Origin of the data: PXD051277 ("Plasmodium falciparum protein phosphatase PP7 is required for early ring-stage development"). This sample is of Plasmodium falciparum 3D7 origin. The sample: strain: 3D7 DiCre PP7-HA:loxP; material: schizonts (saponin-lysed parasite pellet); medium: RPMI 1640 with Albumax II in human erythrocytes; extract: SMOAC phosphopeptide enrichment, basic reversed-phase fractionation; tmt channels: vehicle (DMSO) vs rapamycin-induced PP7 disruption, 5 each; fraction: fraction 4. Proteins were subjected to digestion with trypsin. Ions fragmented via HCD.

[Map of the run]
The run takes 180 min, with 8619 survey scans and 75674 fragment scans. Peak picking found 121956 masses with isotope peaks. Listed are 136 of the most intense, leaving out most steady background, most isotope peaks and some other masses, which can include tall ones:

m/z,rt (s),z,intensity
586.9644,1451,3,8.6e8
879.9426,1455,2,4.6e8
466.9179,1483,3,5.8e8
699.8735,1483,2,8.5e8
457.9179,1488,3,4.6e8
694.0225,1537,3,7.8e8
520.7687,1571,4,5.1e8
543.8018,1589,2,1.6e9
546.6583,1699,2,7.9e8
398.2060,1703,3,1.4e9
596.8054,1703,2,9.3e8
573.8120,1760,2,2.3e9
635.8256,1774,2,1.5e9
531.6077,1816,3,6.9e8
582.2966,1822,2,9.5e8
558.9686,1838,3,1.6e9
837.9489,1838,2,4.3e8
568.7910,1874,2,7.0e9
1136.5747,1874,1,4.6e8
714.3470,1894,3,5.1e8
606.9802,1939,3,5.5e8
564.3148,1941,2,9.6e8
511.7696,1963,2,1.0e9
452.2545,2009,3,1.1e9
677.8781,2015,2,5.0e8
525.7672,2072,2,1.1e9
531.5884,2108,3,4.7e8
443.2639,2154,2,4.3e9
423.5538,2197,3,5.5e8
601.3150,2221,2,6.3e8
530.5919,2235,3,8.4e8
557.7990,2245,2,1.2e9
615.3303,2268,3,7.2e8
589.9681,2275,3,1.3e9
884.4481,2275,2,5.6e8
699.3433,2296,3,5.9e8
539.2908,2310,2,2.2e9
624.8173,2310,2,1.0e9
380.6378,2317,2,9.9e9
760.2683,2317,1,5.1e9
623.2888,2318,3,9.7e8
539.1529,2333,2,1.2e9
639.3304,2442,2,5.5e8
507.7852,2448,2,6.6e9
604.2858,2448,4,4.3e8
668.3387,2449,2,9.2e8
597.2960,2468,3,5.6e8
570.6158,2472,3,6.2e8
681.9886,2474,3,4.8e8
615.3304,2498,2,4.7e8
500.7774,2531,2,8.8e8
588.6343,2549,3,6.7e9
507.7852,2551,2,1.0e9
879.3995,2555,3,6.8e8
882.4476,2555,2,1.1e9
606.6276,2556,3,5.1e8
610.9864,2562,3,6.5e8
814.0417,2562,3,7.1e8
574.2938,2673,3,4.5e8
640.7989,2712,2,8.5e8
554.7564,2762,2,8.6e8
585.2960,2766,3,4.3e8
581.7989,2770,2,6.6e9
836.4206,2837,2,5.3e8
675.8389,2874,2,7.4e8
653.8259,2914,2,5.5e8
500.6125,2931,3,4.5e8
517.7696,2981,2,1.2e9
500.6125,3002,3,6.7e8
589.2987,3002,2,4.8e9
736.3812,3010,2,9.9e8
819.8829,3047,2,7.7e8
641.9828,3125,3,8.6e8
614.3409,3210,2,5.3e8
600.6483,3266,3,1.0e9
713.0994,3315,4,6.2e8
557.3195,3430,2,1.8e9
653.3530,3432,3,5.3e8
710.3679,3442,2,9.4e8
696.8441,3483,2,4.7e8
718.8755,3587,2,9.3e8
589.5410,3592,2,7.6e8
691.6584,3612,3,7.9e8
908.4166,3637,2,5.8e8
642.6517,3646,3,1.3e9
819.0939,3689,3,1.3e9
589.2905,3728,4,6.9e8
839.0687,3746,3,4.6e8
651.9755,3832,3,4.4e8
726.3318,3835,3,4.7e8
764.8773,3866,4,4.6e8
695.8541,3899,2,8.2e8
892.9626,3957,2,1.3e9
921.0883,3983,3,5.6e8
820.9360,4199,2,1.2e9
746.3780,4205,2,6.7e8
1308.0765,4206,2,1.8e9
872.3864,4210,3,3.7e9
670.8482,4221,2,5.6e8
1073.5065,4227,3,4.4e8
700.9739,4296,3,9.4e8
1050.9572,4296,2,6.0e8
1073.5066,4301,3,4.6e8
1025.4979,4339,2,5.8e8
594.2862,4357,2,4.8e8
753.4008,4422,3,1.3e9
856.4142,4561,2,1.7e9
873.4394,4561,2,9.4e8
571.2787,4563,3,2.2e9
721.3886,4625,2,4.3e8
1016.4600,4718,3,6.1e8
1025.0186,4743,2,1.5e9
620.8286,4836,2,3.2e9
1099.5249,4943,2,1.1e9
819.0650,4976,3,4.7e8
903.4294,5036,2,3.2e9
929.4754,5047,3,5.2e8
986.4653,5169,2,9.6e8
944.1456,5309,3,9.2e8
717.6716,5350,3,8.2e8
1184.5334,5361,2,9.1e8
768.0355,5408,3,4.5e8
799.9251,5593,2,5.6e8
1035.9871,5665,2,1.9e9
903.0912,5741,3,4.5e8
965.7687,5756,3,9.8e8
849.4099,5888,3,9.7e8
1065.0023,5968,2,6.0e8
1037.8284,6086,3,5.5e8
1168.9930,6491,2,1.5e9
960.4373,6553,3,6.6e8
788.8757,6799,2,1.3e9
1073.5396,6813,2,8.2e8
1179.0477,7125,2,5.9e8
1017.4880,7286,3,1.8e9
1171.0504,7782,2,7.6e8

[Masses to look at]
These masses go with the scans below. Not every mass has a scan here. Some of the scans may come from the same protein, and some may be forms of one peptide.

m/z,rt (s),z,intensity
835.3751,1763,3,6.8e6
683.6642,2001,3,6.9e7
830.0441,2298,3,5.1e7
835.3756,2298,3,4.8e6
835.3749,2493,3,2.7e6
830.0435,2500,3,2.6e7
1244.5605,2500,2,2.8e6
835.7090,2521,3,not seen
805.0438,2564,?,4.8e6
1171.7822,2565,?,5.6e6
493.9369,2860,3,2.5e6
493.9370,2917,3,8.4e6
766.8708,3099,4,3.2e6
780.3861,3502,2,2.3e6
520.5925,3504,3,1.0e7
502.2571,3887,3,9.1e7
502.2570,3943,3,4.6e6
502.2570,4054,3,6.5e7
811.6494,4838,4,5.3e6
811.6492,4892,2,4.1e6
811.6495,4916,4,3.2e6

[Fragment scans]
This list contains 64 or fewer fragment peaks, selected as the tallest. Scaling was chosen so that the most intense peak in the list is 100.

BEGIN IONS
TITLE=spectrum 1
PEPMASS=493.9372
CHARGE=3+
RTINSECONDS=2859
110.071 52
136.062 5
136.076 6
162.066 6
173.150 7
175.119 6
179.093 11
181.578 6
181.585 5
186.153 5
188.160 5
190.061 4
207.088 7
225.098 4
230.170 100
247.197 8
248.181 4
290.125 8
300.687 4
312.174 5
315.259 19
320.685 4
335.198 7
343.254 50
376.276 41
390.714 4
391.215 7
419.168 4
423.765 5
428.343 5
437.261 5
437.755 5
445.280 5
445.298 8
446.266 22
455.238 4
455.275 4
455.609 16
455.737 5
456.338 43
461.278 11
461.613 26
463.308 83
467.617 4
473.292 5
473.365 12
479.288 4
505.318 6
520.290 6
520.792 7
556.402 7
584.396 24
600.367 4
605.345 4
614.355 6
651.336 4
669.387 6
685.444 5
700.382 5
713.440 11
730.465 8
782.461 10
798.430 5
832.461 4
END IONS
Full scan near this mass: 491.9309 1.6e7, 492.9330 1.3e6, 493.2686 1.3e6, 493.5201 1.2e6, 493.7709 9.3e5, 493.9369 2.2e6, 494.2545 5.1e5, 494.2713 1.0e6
First choice: [+229.1629]-ILQES[+79.9663]HSK[+229.1629], confident, 99%
Source protein: Nucleoside transporter 2 (PF3D7_0824400, Q8IB78)
Ions assigned:
m/z 230.170: cleaved tag
m/z 463.308: y2
m/z 110.071: imm. H
m/z 343.254: b1
m/z 456.338: b2
m/z 376.276: y1
m/z 584.396: b3
m/z 315.259: a1
m/z 713.440: b4
m/z 461.278: p-H3PO4(3+)
m/z 782.461: b5-H3PO4
m/z 445.298: y2-H2O
m/z 520.792: y7-H3PO4(2+) M+1
m/z 335.198: y4-H3PO4(2+)
m/z 556.402: a3
m/z 207.088: internal HS-H2O
m/z 669.387: y4-H3PO4
m/z 520.290: y7-H3PO4(2+)
m/z 685.444: a4
m/z 798.430: y5-H3PO4
m/z 428.343: a2
m/z 600.367: y3
m/z 300.687: y3(2+)
m/z 225.098: internal HS

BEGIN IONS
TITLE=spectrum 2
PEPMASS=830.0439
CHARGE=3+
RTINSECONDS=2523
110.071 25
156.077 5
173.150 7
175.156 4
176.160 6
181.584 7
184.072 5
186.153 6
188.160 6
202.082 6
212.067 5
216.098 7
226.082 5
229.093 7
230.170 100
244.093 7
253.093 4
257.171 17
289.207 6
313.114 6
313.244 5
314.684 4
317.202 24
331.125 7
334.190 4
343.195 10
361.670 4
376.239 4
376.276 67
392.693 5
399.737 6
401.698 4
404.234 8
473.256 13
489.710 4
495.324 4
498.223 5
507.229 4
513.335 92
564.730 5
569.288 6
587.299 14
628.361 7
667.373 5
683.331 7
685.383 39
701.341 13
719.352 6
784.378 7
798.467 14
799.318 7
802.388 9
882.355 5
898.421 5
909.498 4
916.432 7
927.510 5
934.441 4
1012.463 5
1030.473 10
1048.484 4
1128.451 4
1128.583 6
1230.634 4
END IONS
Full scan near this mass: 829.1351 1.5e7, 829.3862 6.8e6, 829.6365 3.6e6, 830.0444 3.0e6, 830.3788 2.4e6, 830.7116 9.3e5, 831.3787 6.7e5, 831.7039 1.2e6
First choice: [+229.1629]-SSS[+79.9663]NNTNNMTSNEIGDHK[+229.1629], probable, 95%
Source protein: Nucleoside transporter 2 (PF3D7_0824400, Q8IB78)
Ions assigned:
m/z 230.170: cleaved tag
m/z 513.335: y2
m/z 376.276: y1
m/z 685.383: y4
m/z 110.071: imm. H
m/z 317.202: b1
m/z 257.171: y2(2+)
m/z 798.467: y5
m/z 587.299: b4-H3PO4
m/z 701.341: b5-H3PO4
m/z 473.256: b3-H3PO4
m/z 343.195: y4(2+)
m/z 1030.473: b8-H3PO4
m/z 802.388: b6-H3PO4
m/z 404.234: b2
m/z 799.318: b5
m/z 244.093: internal NE
m/z 331.125: internal SNE
m/z 229.093: internal NN
m/z 628.361: y3
m/z 216.098: internal NT
m/z 916.432: b7-H3PO4
m/z 313.114: internal SNE-H2O
m/z 399.737: y5(2+)
m/z 289.207: a1
m/z 1128.583: y8
m/z 202.082: internal SN
m/z 226.082: internal NE-H2O
m/z 184.072: internal SN-H2O
m/z 882.355: b6-H2O
m/z 927.510: y6
m/z 667.373: y4-H2O
m/z 376.239: a2
m/z 909.498: y6-H2O
m/z 253.093: internal DH
m/z 1128.451: b8
m/z 314.684: y3(2+)
m/z 495.324: y2-H2O
m/z 334.190: y4-H2O(2+)

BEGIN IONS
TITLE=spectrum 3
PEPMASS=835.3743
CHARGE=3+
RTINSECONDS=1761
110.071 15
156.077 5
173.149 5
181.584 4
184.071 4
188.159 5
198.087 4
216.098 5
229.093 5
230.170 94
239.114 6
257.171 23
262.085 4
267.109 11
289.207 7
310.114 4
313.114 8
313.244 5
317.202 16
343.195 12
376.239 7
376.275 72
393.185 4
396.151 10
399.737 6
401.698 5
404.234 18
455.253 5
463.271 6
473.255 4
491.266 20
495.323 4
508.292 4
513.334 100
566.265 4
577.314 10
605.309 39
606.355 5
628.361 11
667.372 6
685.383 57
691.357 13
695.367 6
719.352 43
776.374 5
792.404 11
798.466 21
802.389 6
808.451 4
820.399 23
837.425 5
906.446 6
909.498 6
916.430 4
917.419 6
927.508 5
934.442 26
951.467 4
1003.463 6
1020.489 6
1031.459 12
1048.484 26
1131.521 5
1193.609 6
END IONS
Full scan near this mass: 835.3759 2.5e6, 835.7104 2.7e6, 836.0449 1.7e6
Compared with scan 2, this peptide measures about 15.99 Da heavier. Shared peaks include scan 2's y2, y2(2+), y3, y4, y4(2+), y5, y5(2+) and y6.
First choice: [+229.1629]-SSSNNTNNM[+15.9949]T[+79.9663]SNEIGDHK[+229.1629], possible, 60% / [+229.1629]-SSSNNTNNM[+15.9949]TS[+79.9663]NEIGDHK[+229.1629], possible, 40%
The fragments leave the site open.
Source protein: Nucleoside transporter 2 (PF3D7_0824400, Q8IB78)
Ions assigned, taking the likeliest candidate:
m/z 513.334: y2
m/z 230.170: cleaved tag
m/z 376.275: y1
m/z 685.383: y4
m/z 719.352: b5
m/z 605.309: b4
m/z 934.442: b7
m/z 1048.484: b8
m/z 820.399: b6
m/z 257.171: y2(2+)
m/z 798.466: y5
m/z 491.266: b3
m/z 404.234: b2
m/z 317.202: b1
m/z 110.071: imm. H
m/z 691.357: a5
m/z 1031.459: b8-NH3
m/z 343.195: y4(2+)
m/z 792.404: a6
m/z 628.361: y3
m/z 577.314: a4
m/z 376.239: a2
m/z 289.207: a1
m/z 909.498: y6-H2O
m/z 463.271: a3
m/z 917.419: b7-NH3
m/z 399.737: y5(2+)
m/z 802.389: b6-H2O
m/z 906.446: a7
m/z 667.372: y4-H2O
m/z 1020.489: a8
m/z 927.508: y6
m/z 455.253: y6-H2O(2+)
m/z 216.098: internal NT
m/z 1131.521: b9-CH4SO
m/z 229.093: internal NN
m/z 495.323: y2-H2O
m/z 473.255: b3-H2O
m/z 310.114: internal GDH
m/z 198.087: internal NT-H2O
m/z 916.430: b7-H2O
m/z 262.085: internal NM[+15.9949]

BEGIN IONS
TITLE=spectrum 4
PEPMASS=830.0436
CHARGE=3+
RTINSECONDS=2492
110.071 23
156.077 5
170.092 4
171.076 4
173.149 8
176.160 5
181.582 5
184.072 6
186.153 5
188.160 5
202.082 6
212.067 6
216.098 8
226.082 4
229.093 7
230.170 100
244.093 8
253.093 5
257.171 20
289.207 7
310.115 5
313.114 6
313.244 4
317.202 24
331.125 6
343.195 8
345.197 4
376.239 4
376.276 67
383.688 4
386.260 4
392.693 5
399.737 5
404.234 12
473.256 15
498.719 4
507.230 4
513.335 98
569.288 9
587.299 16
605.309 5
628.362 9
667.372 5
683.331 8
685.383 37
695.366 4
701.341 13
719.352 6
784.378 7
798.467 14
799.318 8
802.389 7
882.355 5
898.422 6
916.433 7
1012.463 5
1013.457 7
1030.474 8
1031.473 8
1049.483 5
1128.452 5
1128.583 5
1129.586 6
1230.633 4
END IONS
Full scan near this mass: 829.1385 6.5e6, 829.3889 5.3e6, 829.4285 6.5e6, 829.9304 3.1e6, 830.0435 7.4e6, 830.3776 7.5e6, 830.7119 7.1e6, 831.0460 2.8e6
Same precursor as scan 2. Recurring here: scan 2's y2, y2(2+), y3, y4, y4(2+), y5, y5(2+) and y8.
First choice: [+229.1629]-SSS[+79.9663]NNTNNMTSNEIGDHK[+229.1629], likely, 80% / [+229.1629]-SSSNNT[+79.9663]NNMTSNEIGDHK[+229.1629], unlikely, 15%
The fragments leave the site open.
Source protein: Nucleoside transporter 2 (PF3D7_0824400, Q8IB78)
Ions assigned, taking the likeliest candidate:
m/z 230.170: cleaved tag
m/z 513.335: y2
m/z 376.276: y1
m/z 685.383: y4
m/z 317.202: b1
m/z 110.071: imm. H
m/z 257.171: y2(2+)
m/z 587.299: b4-H3PO4
m/z 473.256: b3-H3PO4
m/z 798.467: y5
m/z 701.341: b5-H3PO4
m/z 404.234: b2
m/z 628.362: y3
m/z 1031.473: b8-H3PO4 M+1
m/z 799.318: b5
m/z 1030.474: b8-H3PO4
m/z 216.098: internal NT
m/z 244.093: internal NE
m/z 343.195: y4(2+)
m/z 289.207: a1
m/z 916.433: b7-H3PO4
m/z 802.389: b6-H3PO4
m/z 229.093: internal NN
m/z 202.082: internal SN
m/z 331.125: internal SNE
m/z 313.114: internal SNE-H2O
m/z 184.072: internal SN-H2O
m/z 1129.586: y8 M+1
m/z 1128.583: y8
m/z 882.355: b6-H2O
m/z 253.093: internal DH
m/z 667.372: y4-H2O
m/z 399.737: y5(2+)
m/z 1128.452: b8
m/z 310.115: internal GDH
m/z 376.239: a2
m/z 226.082: internal NE-H2O

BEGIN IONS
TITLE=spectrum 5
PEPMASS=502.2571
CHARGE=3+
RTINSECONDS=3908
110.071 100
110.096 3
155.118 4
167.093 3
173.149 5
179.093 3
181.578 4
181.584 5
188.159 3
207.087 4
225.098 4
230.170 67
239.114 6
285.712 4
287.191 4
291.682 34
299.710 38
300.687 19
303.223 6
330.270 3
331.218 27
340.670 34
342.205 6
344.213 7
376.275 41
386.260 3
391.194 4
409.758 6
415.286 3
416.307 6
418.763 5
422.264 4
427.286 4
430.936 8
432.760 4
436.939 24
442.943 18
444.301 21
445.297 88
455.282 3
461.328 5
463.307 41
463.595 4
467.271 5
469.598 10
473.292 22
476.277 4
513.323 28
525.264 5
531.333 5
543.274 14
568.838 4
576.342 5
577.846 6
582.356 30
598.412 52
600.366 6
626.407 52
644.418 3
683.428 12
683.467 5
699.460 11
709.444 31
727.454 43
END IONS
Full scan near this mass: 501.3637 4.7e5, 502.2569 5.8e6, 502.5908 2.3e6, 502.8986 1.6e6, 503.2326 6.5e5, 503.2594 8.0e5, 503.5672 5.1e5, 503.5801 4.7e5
First choice: [+229.1629]-TLS[+79.9663]LTHS[+79.9663]K[+229.1629], likely, 80% / [+229.1629]-TLSLT[+79.9663]HS[+79.9663]K[+229.1629], unlikely, 20%
The fragments leave the site open.
Source protein: Nucleoside transporter 2 (PF3D7_0824400, Q8IB78)
Ions assigned, taking the likeliest candidate:
m/z 110.071: imm. H
m/z 445.297: y2-H3PO4
m/z 230.170: cleaved tag
m/z 626.407: b4-H3PO4
m/z 727.454: b5-H3PO4
m/z 376.275: y1
m/z 340.670: y3(2+)
m/z 291.682: y3-H3PO4(2+)
m/z 582.356: y3-H3PO4
m/z 513.323: b3-H3PO4
m/z 331.218: b1
m/z 444.301: b2
m/z 543.274: y2
m/z 469.598: p-H3PO4(3+)
m/z 342.205: y4-H3PO4(2+)
m/z 303.223: a1
m/z 239.114: internal TH
m/z 416.307: a2
m/z 525.264: y2-H2O
m/z 391.194: y4(2+)
m/z 432.760: b6-H3PO4(2+)

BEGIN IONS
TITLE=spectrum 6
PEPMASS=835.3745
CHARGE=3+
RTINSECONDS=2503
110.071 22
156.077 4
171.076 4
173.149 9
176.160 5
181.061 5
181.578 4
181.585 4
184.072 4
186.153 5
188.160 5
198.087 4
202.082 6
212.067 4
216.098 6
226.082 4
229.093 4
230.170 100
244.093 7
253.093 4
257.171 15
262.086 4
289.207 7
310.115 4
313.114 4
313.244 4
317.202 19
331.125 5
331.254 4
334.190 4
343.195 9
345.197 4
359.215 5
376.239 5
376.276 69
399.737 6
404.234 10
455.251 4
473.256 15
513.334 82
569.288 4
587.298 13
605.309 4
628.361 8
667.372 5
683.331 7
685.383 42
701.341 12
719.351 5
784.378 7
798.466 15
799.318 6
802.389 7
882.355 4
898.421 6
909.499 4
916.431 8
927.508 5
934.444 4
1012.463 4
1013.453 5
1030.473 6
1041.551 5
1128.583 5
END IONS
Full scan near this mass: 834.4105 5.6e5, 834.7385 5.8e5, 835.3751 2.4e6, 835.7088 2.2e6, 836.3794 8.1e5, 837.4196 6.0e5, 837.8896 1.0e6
Compared with scan 2, the neutral mass is about 15.99 Da heavier. Shared peaks include that scan's y2(2+), y3, y4, y4(2+), y5, y5(2+), y6 and y8.
First choice: [+229.1629]-SSS[+79.9663]NNTNNM[+15.9949]TSNEIGDHK[+229.1629], likely, 70% / [+229.1629]-SSSNNT[+79.9663]NNM[+15.9949]TSNEIGDHK[+229.1629], unlikely, 20%
The fragments leave the site open.
Source protein: Nucleoside transporter 2 (PF3D7_0824400, Q8IB78)
Ions assigned, taking the likeliest candidate:
m/z 230.170: cleaved tag
m/z 513.334: y2
m/z 376.276: y1
m/z 685.383: y4
m/z 110.071: imm. H
m/z 317.202: b1
m/z 798.466: y5
m/z 257.171: y2(2+)
m/z 473.256: b3-H3PO4
m/z 587.298: b4-H3PO4
m/z 701.341: b5-H3PO4
m/z 404.234: b2
m/z 343.195: y4(2+)
m/z 628.361: y3
m/z 916.431: b7-H3PO4
m/z 802.389: b6-H3PO4
m/z 289.207: a1
m/z 244.093: internal NE
m/z 799.318: b5
m/z 1030.473: b8-H3PO4
m/z 202.082: internal SN
m/z 399.737: y5(2+)
m/z 216.098: internal NT
m/z 927.508: y6
m/z 376.239: a2
m/z 667.372: y4-H2O
m/z 1041.551: y7
m/z 331.125: internal SNE
m/z 1128.583: y8
m/z 882.355: b6-H2O
m/z 226.082: internal NE-H2O
m/z 909.499: y6-H2O
m/z 198.087: internal NT-H2O
m/z 262.086: internal NM[+15.9949]
m/z 313.114: internal SNE-H2O
m/z 310.115: internal GDH
m/z 229.093: internal NN
m/z 455.251: y6-H2O(2+)
m/z 184.072: internal SN-H2O
m/z 334.190: y4-H2O(2+)
m/z 253.093: internal DH

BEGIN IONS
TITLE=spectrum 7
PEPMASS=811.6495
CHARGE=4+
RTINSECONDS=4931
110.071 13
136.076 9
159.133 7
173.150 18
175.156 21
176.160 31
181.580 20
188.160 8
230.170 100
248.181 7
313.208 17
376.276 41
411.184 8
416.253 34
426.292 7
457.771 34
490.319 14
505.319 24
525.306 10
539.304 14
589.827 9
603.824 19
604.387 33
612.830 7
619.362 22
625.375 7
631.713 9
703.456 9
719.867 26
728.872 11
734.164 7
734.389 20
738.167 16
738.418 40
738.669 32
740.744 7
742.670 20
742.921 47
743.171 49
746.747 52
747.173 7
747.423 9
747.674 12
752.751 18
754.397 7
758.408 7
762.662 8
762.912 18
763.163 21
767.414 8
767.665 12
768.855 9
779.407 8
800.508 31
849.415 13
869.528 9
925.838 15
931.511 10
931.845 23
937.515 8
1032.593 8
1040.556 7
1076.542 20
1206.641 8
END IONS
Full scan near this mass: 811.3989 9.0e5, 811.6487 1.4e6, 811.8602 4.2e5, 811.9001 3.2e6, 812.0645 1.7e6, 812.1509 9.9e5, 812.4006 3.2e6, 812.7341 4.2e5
First choice: [+229.1629]-T[+79.9663]LS[+79.9663]LT[+79.9663]HSK[+229.1629]K[+229.1629]EDNIDDENK[+229.1629], possible, 45% / [+229.1629]-T[+79.9663]LSLT[+79.9663]HS[+79.9663]K[+229.1629]K[+229.1629]EDNIDDENK[+229.1629], unlikely, 25% / [+229.1629]-T[+79.9663]LS[+79.9663]LTHS[+79.9663]K[+229.1629]K[+229.1629]EDNIDDENK[+229.1629], unlikely, 20%
The fragments leave the site open.
Source protein: Nucleoside transporter 2 (PF3D7_0824400, Q8IB78)
Ions assigned, taking the likeliest candidate:
m/z 230.170: cleaved tag
m/z 376.276: y1
m/z 619.362: y3
m/z 1076.542: y7
m/z 734.389: y4
m/z 490.319: y2
m/z 110.071: imm. H
m/z 849.415: y5
m/z 411.184: b1
m/z 426.292: b2-H3PO4

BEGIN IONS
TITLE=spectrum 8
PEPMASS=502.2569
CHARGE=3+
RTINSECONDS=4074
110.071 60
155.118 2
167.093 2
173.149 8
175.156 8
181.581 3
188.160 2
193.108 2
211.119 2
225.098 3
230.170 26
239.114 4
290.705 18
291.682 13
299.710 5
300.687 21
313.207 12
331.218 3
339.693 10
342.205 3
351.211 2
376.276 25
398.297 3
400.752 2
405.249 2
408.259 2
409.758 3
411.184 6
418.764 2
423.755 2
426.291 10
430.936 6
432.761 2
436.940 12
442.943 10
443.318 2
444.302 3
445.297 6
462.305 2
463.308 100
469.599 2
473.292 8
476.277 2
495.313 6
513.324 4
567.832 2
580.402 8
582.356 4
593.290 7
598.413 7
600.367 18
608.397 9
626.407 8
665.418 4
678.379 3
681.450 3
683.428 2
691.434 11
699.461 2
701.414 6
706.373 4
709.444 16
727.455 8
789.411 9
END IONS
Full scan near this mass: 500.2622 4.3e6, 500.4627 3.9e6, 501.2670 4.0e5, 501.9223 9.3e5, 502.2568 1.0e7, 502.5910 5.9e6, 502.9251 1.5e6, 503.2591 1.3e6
First choice: [+229.1629]-T[+79.9663]LS[+79.9663]LTHSK[+229.1629], possible, 55% / [+229.1629]-T[+79.9663]LSLT[+79.9663]HSK[+229.1629], unlikely, 30% / [+229.1629]-TLS[+79.9663]LT[+79.9663]HSK[+229.1629], unlikely, 10%
The fragments leave the site open.
Source protein: Nucleoside transporter 2 (PF3D7_0824400, Q8IB78)
Ions assigned, taking the likeliest candidate:
m/z 463.308: y2
m/z 110.071: imm. H
m/z 230.170: cleaved tag
m/z 376.276: y1
m/z 300.687: y3(2+)
m/z 600.367: y3
m/z 291.682: y3-H2O(2+)
m/z 426.291: b2-H3PO4
m/z 593.290: b3-H3PO4
m/z 411.184: b1
m/z 445.297: y2-H2O
m/z 701.414: y4
m/z 582.356: y3-H2O
m/z 239.114: internal TH
m/z 706.373: b4-H3PO4
m/z 225.098: internal HS
m/z 342.205: y4-H2O(2+)
m/z 351.211: y4(2+)
m/z 211.119: internal TH-CO
m/z 469.599: p-H3PO4(3+)

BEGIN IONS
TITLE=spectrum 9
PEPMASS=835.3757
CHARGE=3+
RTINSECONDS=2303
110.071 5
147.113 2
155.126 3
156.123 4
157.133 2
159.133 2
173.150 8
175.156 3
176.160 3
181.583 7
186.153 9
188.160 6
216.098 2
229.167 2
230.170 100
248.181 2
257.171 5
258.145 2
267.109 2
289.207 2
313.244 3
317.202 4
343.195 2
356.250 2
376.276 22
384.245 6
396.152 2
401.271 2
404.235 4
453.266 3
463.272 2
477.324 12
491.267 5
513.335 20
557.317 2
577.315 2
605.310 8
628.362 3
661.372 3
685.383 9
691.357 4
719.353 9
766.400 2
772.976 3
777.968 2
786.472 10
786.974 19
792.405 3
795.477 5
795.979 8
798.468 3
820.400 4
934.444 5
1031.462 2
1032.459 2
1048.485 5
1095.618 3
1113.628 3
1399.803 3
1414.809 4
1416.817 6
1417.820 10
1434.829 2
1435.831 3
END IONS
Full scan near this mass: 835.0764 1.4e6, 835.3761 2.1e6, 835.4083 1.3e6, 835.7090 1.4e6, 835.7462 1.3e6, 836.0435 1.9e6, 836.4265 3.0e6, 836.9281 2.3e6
First choice: [+229.1629]-SSSNNTNNM[+15.9949]TS[+79.9663]NEIGDHK[+229.1629], possible, 50% / [+229.1629]-SSSNNTNNM[+15.9949]T[+79.9663]SNEIGDHK[+229.1629], possible, 50%
The fragments leave the site open.
Source protein: Nucleoside transporter 2 (PF3D7_0824400, Q8IB78)
Ions assigned, taking the likeliest candidate:
m/z 230.170: cleaved tag
m/z 376.276: y1
m/z 513.335: y2
m/z 685.383: y4
m/z 719.353: b5
m/z 605.310: b4
m/z 110.071: imm. H
m/z 1048.485: b8
m/z 491.267: b3
m/z 257.171: y2(2+)
m/z 934.444: b7
m/z 404.235: b2
m/z 691.357: a5
m/z 317.202: b1
m/z 820.400: b6
m/z 792.405: a6
m/z 798.468: y5
m/z 628.362: y3
m/z 577.315: a4
m/z 289.207: a1
m/z 463.272: a3
m/z 343.195: y4(2+)
m/z 1032.459: b8-NH3 M+1
m/z 1031.462: b8-NH3

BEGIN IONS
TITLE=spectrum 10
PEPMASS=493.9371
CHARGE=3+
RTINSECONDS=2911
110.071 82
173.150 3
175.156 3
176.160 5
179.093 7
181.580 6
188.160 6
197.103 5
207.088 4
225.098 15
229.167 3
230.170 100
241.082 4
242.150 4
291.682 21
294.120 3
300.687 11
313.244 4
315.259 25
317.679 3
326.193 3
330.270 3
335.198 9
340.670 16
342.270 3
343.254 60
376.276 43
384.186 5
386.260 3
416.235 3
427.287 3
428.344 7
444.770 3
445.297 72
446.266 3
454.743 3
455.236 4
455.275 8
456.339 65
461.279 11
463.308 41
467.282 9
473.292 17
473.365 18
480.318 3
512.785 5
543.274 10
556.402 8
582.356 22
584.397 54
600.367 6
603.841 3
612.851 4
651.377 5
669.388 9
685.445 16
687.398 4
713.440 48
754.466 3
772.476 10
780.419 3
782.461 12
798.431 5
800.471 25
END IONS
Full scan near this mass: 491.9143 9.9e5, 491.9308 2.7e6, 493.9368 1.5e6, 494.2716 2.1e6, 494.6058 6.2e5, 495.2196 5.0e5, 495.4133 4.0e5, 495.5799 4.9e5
Same precursor as scan 1. A modification may sit on another residue here, which would move the fragments between the two sites. Shared peaks include that scan's b1, b2, b3, b4 and y1.
First choice: [+229.1629]-ILQESHS[+79.9663]K[+229.1629], confident, 99%
Source protein: Nucleoside transporter 2 (PF3D7_0824400, Q8IB78)
Ions assigned:
m/z 230.170: cleaved tag
m/z 110.071: imm. H
m/z 445.297: y2-H3PO4
m/z 456.339: b2
m/z 343.254: b1
m/z 584.397: b3
m/z 713.440: b4
m/z 376.276: y1
m/z 800.471: b5
m/z 315.259: a1
m/z 582.356: y3-H3PO4
m/z 291.682: y3-H3PO4(2+)
m/z 685.445: a4
m/z 340.670: y3(2+)
m/z 225.098: internal SH
m/z 782.461: b5-H2O
m/z 461.279: p-H3PO4(3+)
m/z 543.274: y2
m/z 772.476: a5
m/z 669.388: y4-H3PO4
m/z 335.198: y4-H3PO4(2+)
m/z 556.402: a3
m/z 428.344: a2
m/z 798.431: y5-H3PO4
m/z 197.103: internal SH-CO
m/z 384.186: y4(2+)
m/z 207.088: internal SH-H2O
m/z 242.150: internal LQ

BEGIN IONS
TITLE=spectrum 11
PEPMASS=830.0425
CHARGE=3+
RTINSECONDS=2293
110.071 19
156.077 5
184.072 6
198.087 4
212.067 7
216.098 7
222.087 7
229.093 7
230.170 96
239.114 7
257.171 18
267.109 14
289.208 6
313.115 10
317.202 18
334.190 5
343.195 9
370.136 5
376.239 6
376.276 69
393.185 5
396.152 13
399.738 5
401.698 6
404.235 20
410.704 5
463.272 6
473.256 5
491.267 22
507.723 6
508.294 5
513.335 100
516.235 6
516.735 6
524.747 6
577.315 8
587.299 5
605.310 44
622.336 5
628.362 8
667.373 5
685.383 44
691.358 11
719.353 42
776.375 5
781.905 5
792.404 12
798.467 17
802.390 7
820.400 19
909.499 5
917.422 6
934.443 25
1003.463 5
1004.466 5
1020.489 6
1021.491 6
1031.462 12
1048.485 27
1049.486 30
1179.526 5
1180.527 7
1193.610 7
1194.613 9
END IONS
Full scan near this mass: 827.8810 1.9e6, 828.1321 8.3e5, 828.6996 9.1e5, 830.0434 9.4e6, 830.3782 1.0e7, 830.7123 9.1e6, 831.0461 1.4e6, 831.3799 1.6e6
Same precursor as scan 2, but 4 min earlier. A modification may sit on another residue here, which would move the fragments between the two sites. Recurring here: scan 2's y1, y2, y2(2+), y3, y4, y4(2+), y5 and y5(2+).
First choice: [+229.1629]-SSSNNTNNMTS[+79.9663]NEIGDHK[+229.1629], possible, 50% / [+229.1629]-SSSNNTNNMT[+79.9663]SNEIGDHK[+229.1629], possible, 50%
The fragments leave the site open.
Source protein: Nucleoside transporter 2 (PF3D7_0824400, Q8IB78)
Ions assigned, taking the likeliest candidate:
m/z 513.335: y2
m/z 230.170: cleaved tag
m/z 376.276: y1
m/z 685.383: y4
m/z 605.310: b4
m/z 719.353: b5
m/z 1049.486: b8 M+1
m/z 1048.485: b8
m/z 934.443: b7
m/z 491.267: b3
m/z 404.235: b2
m/z 820.400: b6
m/z 110.071: imm. H
m/z 257.171: y2(2+)
m/z 317.202: b1
m/z 798.467: y5
m/z 1031.462: b8-NH3
m/z 792.404: a6
m/z 691.358: a5
m/z 343.195: y4(2+)
m/z 577.315: a4
m/z 628.362: y3
m/z 216.098: internal NT
m/z 802.390: b6-H2O
m/z 229.093: internal NN
m/z 1180.527: b9 M+1
m/z 463.272: a3
m/z 917.422: b7-NH3
m/z 376.239: a2
m/z 1021.491: a8 M+1
m/z 289.208: a1
m/z 1020.489: a8
m/z 399.738: y5(2+)
m/z 909.499: y6-H2O
m/z 1179.526: b9
m/z 667.373: y4-H2O
m/z 473.256: b3-H2O
m/z 334.190: y4-H2O(2+)
m/z 587.299: b4-H2O
m/z 198.087: internal NT-H2O

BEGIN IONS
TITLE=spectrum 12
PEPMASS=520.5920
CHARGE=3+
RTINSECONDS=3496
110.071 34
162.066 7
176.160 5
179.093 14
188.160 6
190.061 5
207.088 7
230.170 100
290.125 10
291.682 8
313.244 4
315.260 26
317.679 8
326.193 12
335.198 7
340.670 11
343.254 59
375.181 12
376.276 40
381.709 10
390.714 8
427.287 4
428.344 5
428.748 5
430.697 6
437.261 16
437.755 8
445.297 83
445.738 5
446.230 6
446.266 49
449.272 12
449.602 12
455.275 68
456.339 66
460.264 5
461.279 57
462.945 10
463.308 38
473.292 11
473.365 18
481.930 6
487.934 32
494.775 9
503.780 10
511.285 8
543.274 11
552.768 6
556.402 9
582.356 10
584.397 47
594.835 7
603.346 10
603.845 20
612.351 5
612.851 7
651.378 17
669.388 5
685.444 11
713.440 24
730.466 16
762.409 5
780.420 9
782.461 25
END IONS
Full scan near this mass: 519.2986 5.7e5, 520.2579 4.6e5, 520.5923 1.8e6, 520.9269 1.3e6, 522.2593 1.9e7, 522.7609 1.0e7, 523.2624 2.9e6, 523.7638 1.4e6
Against scan 1, the neutral mass is about 79.96 Da heavier. Shared peaks include that scan's b1, b2, b3, b4 and y1. Moved by the same mass, divided by the ion's charge: scan 1's y2 to 543.274, y3(2+) to 340.670.
First choice: [+229.1629]-ILQES[+79.9663]HS[+79.9663]K[+229.1629], confident, 99%
Source protein: Nucleoside transporter 2 (PF3D7_0824400, Q8IB78)
Ions assigned:
m/z 230.170: cleaved tag
m/z 445.297: y2-H3PO4
m/z 456.339: b2
m/z 343.254: b1
m/z 584.397: b3
m/z 376.276: y1
m/z 110.071: imm. H
m/z 487.934: p-H3PO4(3+)
m/z 315.260: a1
m/z 782.461: b5-H3PO4
m/z 713.440: b4
m/z 375.181: y4-H3PO4(2+)
m/z 685.444: a4
m/z 340.670: y3(2+)
m/z 543.274: y2
m/z 582.356: y3-H3PO4
m/z 556.402: a3
m/z 291.682: y3-H3PO4(2+)
m/z 460.264: b6-H3PO4(2+)
m/z 428.344: a2

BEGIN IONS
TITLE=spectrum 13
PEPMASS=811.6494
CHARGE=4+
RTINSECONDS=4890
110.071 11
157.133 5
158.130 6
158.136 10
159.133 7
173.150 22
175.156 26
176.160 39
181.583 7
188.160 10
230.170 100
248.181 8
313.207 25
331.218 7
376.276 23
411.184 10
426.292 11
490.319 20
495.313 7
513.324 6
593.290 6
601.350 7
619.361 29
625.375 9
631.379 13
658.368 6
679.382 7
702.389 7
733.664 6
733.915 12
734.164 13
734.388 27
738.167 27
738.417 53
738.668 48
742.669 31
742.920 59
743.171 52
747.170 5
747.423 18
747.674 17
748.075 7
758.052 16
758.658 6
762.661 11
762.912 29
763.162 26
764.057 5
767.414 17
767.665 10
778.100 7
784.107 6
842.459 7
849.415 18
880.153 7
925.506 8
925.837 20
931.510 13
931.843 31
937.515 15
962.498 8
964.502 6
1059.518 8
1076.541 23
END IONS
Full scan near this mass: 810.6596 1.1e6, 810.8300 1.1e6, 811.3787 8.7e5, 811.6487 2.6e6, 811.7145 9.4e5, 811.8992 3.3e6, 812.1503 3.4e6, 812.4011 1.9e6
First choice: [+229.1629]-T[+79.9663]LSLT[+79.9663]HS[+79.9663]K[+229.1629]K[+229.1629]EDNIDDENK[+229.1629], possible, 55% / [+229.1629]-T[+79.9663]LS[+79.9663]LT[+79.9663]HSK[+229.1629]K[+229.1629]EDNIDDENK[+229.1629], unlikely, 30% / [+229.1629]-T[+79.9663]LS[+79.9663]LTHS[+79.9663]K[+229.1629]K[+229.1629]EDNIDDENK[+229.1629], unlikely, 10%
The fragments leave the site open.
Source protein: Nucleoside transporter 2 (PF3D7_0824400, Q8IB78)
Ions assigned, taking the likeliest candidate:
m/z 230.170: cleaved tag
m/z 619.361: y3
m/z 734.388: y4
m/z 1076.541: y7
m/z 376.276: y1
m/z 490.319: y2
m/z 849.415: y5
m/z 110.071: imm. H
m/z 426.292: b2-H3PO4
m/z 411.184: b1
m/z 1059.518: y7-NH3
m/z 962.498: y6
m/z 601.350: y3-H2O
m/z 513.324: b3-H3PO4
m/z 593.290: b3-H2O

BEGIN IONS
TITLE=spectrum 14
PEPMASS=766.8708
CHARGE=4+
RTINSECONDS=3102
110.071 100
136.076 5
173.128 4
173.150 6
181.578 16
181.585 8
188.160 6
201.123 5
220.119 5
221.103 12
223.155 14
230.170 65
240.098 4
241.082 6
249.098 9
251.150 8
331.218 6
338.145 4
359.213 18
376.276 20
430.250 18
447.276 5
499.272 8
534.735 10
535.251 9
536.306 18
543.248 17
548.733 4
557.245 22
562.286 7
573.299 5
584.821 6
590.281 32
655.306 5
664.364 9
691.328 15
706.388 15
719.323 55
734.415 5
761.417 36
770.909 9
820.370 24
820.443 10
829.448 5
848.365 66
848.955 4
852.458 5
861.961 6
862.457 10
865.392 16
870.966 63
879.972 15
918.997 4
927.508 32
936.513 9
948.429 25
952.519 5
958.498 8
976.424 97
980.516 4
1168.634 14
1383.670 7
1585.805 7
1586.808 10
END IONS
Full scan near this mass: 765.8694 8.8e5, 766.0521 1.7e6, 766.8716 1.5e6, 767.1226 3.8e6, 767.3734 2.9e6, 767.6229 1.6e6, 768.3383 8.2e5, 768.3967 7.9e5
First choice: [+229.1629]-EAC[+57.0215]EEQHITVESRPLS[+79.9663]QPQC[+57.0215]K[+229.1629], confident, 98%
Source protein: Glutamic acid-rich protein GARP (PF3D7_0113000, Q9U0N1)
Ions assigned:
m/z 110.071: imm. H
m/z 976.424: b6
m/z 848.365: b5
m/z 230.170: cleaved tag
m/z 870.966: y13-H3PO4(2+)
m/z 719.323: b4
m/z 761.417: y4
m/z 590.281: b3
m/z 927.508: y14-H3PO4(2+)
m/z 948.429: a6
m/z 820.370: a5
m/z 557.245: b7(2+)
m/z 376.276: y1
m/z 430.250: b2
m/z 536.306: y2
m/z 359.213: b1
m/z 706.388: y10-H3PO4(2+)
m/z 691.328: a4
m/z 223.155: internal HI-CO
m/z 1168.634: y8-H3PO4
m/z 820.443: y12-H3PO4(2+)
m/z 664.364: y3
m/z 770.909: y11-H3PO4(2+)
m/z 958.498: y6-H3PO4
m/z 251.150: internal HI
m/z 562.286: a3
m/z 331.218: a1
m/z 584.821: y8-H3PO4(2+)
m/z 655.306: b9-H2O(2+)
m/z 201.123: internal TV
m/z 173.128: internal TV-CO
m/z 548.733: b7-NH3(2+)

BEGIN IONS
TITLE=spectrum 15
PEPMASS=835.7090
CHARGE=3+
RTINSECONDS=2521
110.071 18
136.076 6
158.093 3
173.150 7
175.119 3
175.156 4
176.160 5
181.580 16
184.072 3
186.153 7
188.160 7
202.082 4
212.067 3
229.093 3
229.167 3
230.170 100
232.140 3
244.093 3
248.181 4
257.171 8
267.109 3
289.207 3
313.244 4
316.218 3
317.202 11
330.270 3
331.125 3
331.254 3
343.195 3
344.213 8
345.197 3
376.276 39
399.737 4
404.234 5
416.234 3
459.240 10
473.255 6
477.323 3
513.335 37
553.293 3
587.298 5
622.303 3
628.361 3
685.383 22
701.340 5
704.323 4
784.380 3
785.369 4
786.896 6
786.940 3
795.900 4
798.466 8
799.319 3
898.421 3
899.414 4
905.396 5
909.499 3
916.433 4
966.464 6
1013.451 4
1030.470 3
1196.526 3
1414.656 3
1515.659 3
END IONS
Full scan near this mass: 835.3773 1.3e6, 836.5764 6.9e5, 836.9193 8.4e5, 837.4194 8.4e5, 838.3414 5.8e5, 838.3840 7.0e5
First choice: [+229.1629]-SSS[+79.9663]NNTNNM[+15.9949]TSNEIGDHK[+229.1629] selected as M+1, probable, 95%
Source protein: Nucleoside transporter 2 (PF3D7_0824400, Q8IB78)
Ions assigned:
m/z 230.170: cleaved tag
m/z 376.276: y1
m/z 513.335: y2
m/z 685.383: y4
m/z 110.071: imm. H
m/z 317.202: b1
m/z 798.466: y5
m/z 257.171: y2(2+)
m/z 473.255: b3-H3PO4
m/z 587.298: b4-H3PO4
m/z 701.340: b5-H3PO4
m/z 404.234: b2
m/z 399.737: y5(2+)
m/z 916.433: b7-H3PO4
m/z 289.207: a1
m/z 799.319: b5
m/z 1030.470: b8-H3PO4
m/z 628.361: y3
m/z 331.125: internal SNE
m/z 343.195: y4(2+)
m/z 909.499: y6-H2O

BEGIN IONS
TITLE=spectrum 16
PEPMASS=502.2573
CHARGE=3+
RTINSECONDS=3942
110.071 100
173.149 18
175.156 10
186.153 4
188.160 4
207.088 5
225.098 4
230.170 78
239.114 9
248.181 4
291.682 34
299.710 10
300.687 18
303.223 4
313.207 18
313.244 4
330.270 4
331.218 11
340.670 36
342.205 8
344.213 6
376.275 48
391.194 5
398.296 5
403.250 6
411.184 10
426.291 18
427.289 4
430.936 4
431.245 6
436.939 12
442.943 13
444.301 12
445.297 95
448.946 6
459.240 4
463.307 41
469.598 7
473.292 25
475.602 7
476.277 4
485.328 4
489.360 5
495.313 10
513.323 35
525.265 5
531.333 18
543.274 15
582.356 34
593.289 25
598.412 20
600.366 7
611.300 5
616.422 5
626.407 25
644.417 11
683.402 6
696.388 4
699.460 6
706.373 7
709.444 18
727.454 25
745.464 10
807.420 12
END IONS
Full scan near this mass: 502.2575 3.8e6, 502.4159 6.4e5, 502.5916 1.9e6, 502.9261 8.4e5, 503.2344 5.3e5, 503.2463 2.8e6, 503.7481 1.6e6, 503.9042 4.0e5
First choice: [+229.1629]-T[+79.9663]LSLTHS[+79.9663]K[+229.1629], probable, 90% / [+229.1629]-TLS[+79.9663]LTHS[+79.9663]K[+229.1629], unlikely, 10%
The fragments leave the site open.
Source protein: Nucleoside transporter 2 (PF3D7_0824400, Q8IB78)
Ions assigned, taking the likeliest candidate:
m/z 110.071: imm. H
m/z 445.297: y2-H3PO4
m/z 230.170: cleaved tag
m/z 376.275: y1
m/z 340.670: y3(2+)
m/z 513.323: b3-H3PO4
m/z 291.682: y3-H3PO4(2+)
m/z 582.356: y3-H3PO4
m/z 626.407: b4-H3PO4
m/z 593.289: b3-H2O
m/z 727.454: b5-H3PO4
m/z 426.291: b2-H3PO4
m/z 543.274: y2
m/z 807.420: b5-H2O
m/z 411.184: b1
m/z 239.114: internal TH
m/z 342.205: y4-H3PO4(2+)
m/z 706.373: b4-H2O
m/z 469.598: p-H3PO4(3+)
m/z 683.402: y4-H3PO4
m/z 391.194: y4(2+)
m/z 611.300: b3
m/z 525.265: y2-H2O

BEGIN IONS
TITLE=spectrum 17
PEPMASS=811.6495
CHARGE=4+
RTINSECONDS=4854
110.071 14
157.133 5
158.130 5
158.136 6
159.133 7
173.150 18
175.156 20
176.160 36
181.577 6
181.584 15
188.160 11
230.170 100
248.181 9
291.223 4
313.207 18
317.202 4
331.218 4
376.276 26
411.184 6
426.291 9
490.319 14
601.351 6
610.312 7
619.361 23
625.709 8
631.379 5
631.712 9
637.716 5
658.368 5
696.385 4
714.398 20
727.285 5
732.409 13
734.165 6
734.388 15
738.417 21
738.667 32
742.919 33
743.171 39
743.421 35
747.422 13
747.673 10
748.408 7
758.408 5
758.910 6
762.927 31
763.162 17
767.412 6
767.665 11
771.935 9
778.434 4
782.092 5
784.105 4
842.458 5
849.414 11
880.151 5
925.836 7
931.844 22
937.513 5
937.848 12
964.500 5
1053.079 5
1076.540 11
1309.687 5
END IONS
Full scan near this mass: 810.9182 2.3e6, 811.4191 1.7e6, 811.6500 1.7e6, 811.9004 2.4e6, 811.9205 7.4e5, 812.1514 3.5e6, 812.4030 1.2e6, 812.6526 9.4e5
First choice: [+229.1629]-T[+79.9663]LS[+79.9663]LT[+79.9663]HSK[+229.1629]K[+229.1629]EDNIDDENK[+229.1629], possible, 40% / [+229.1629]-T[+79.9663]LSLT[+79.9663]HS[+79.9663]K[+229.1629]K[+229.1629]EDNIDDENK[+229.1629], unlikely, 25% / [+229.1629]-T[+79.9663]LS[+79.9663]LTHS[+79.9663]K[+229.1629]K[+229.1629]EDNIDDENK[+229.1629], unlikely, 20%
The fragments leave the site open.
Source protein: Nucleoside transporter 2 (PF3D7_0824400, Q8IB78)
Ions assigned, taking the likeliest candidate:
m/z 230.170: cleaved tag
m/z 376.276: y1
m/z 619.361: y3
m/z 734.388: y4
m/z 490.319: y2
m/z 110.071: imm. H
m/z 1076.540: y7
m/z 849.414: y5
m/z 426.291: b2-H3PO4
m/z 601.351: y3-H2O
m/z 411.184: b1
m/z 1053.079: y12-NH3(2+)

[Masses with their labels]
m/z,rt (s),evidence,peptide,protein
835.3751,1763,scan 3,[+229.1629]-SSSNNTNNM[+15.9949]T[+79.9663]SNEIGDHK[+229.1629] (site uncertain),Nucleoside transporter 2 (Q8IB78)
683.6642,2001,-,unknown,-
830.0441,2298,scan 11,[+229.1629]-SSSNNTNNMTS[+79.9663]NEIGDHK[+229.1629] (site uncertain),Nucleoside transporter 2 (Q8IB78)
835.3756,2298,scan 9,[+229.1629]-SSSNNTNNM[+15.9949]TS[+79.9663]NEIGDHK[+229.1629] (site uncertain),Nucleoside transporter 2 (Q8IB78)
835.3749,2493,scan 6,[+229.1629]-SSS[+79.9663]NNTNNM[+15.9949]TSNEIGDHK[+229.1629] (site uncertain),Nucleoside transporter 2 (Q8IB78)
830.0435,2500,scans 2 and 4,[+229.1629]-SSS[+79.9663]NNTNNMTSNEIGDHK[+229.1629],Nucleoside transporter 2 (Q8IB78)
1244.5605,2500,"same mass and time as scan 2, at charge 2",[+229.1629]-SSS[+79.9663]NNTNNMTSNEIGDHK[+229.1629],Nucleoside transporter 2 (Q8IB78)
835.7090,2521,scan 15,[+229.1629]-SSS[+79.9663]NNTNNM[+15.9949]TSNEIGDHK[+229.1629] selected as M+1,Nucleoside transporter 2 (Q8IB78)
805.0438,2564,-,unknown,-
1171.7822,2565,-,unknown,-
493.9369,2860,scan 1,[+229.1629]-ILQES[+79.9663]HSK[+229.1629],Nucleoside transporter 2 (Q8IB78)
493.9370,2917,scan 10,[+229.1629]-ILQESHS[+79.9663]K[+229.1629],Nucleoside transporter 2 (Q8IB78)
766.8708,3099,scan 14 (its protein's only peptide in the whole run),[+229.1629]-EAC[+57.0215]EEQHITVESRPLS[+79.9663]QPQC[+57.0215]K[+229.1629],Glutamic acid-rich protein GARP (Q9U0N1) (rests on one peptide)
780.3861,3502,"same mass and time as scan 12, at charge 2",[+229.1629]-ILQES[+79.9663]HS[+79.9663]K[+229.1629],Nucleoside transporter 2 (Q8IB78)
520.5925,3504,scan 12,[+229.1629]-ILQES[+79.9663]HS[+79.9663]K[+229.1629],Nucleoside transporter 2 (Q8IB78)
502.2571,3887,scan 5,[+229.1629]-TLS[+79.9663]LTHS[+79.9663]K[+229.1629] (site uncertain),Nucleoside transporter 2 (Q8IB78)
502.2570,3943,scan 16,[+229.1629]-T[+79.9663]LSLTHS[+79.9663]K[+229.1629] (site uncertain),Nucleoside transporter 2 (Q8IB78)
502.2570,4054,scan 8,[+229.1629]-T[+79.9663]LS[+79.9663]LTHSK[+229.1629] (site uncertain),Nucleoside transporter 2 (Q8IB78)
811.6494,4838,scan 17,[+229.1629]-T[+79.9663]LS[+79.9663]LT[+79.9663]HSK[+229.1629]K[+229.1629]EDNIDDENK[+229.1629] (site uncertain),Nucleoside transporter 2 (Q8IB78)
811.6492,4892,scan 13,[+229.1629]-T[+79.9663]LSLT[+79.9663]HS[+79.9663]K[+229.1629]K[+229.1629]EDNIDDENK[+229.1629] (site uncertain),Nucleoside transporter 2 (Q8IB78)
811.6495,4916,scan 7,[+229.1629]-T[+79.9663]LS[+79.9663]LT[+79.9663]HSK[+229.1629]K[+229.1629]EDNIDDENK[+229.1629] (site uncertain),Nucleoside transporter 2 (Q8IB78)

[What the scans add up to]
- Scans 1, 2, 3, 4, 5, 6, 7, 8, 9, 10, 11, 12, 13, 15, 16 and 17: 4 peptides of Nucleoside transporter 2 (PF3D7_0824400, Q8IB78). These scans cover residues 331-356 and 370-387 of its 585 residues.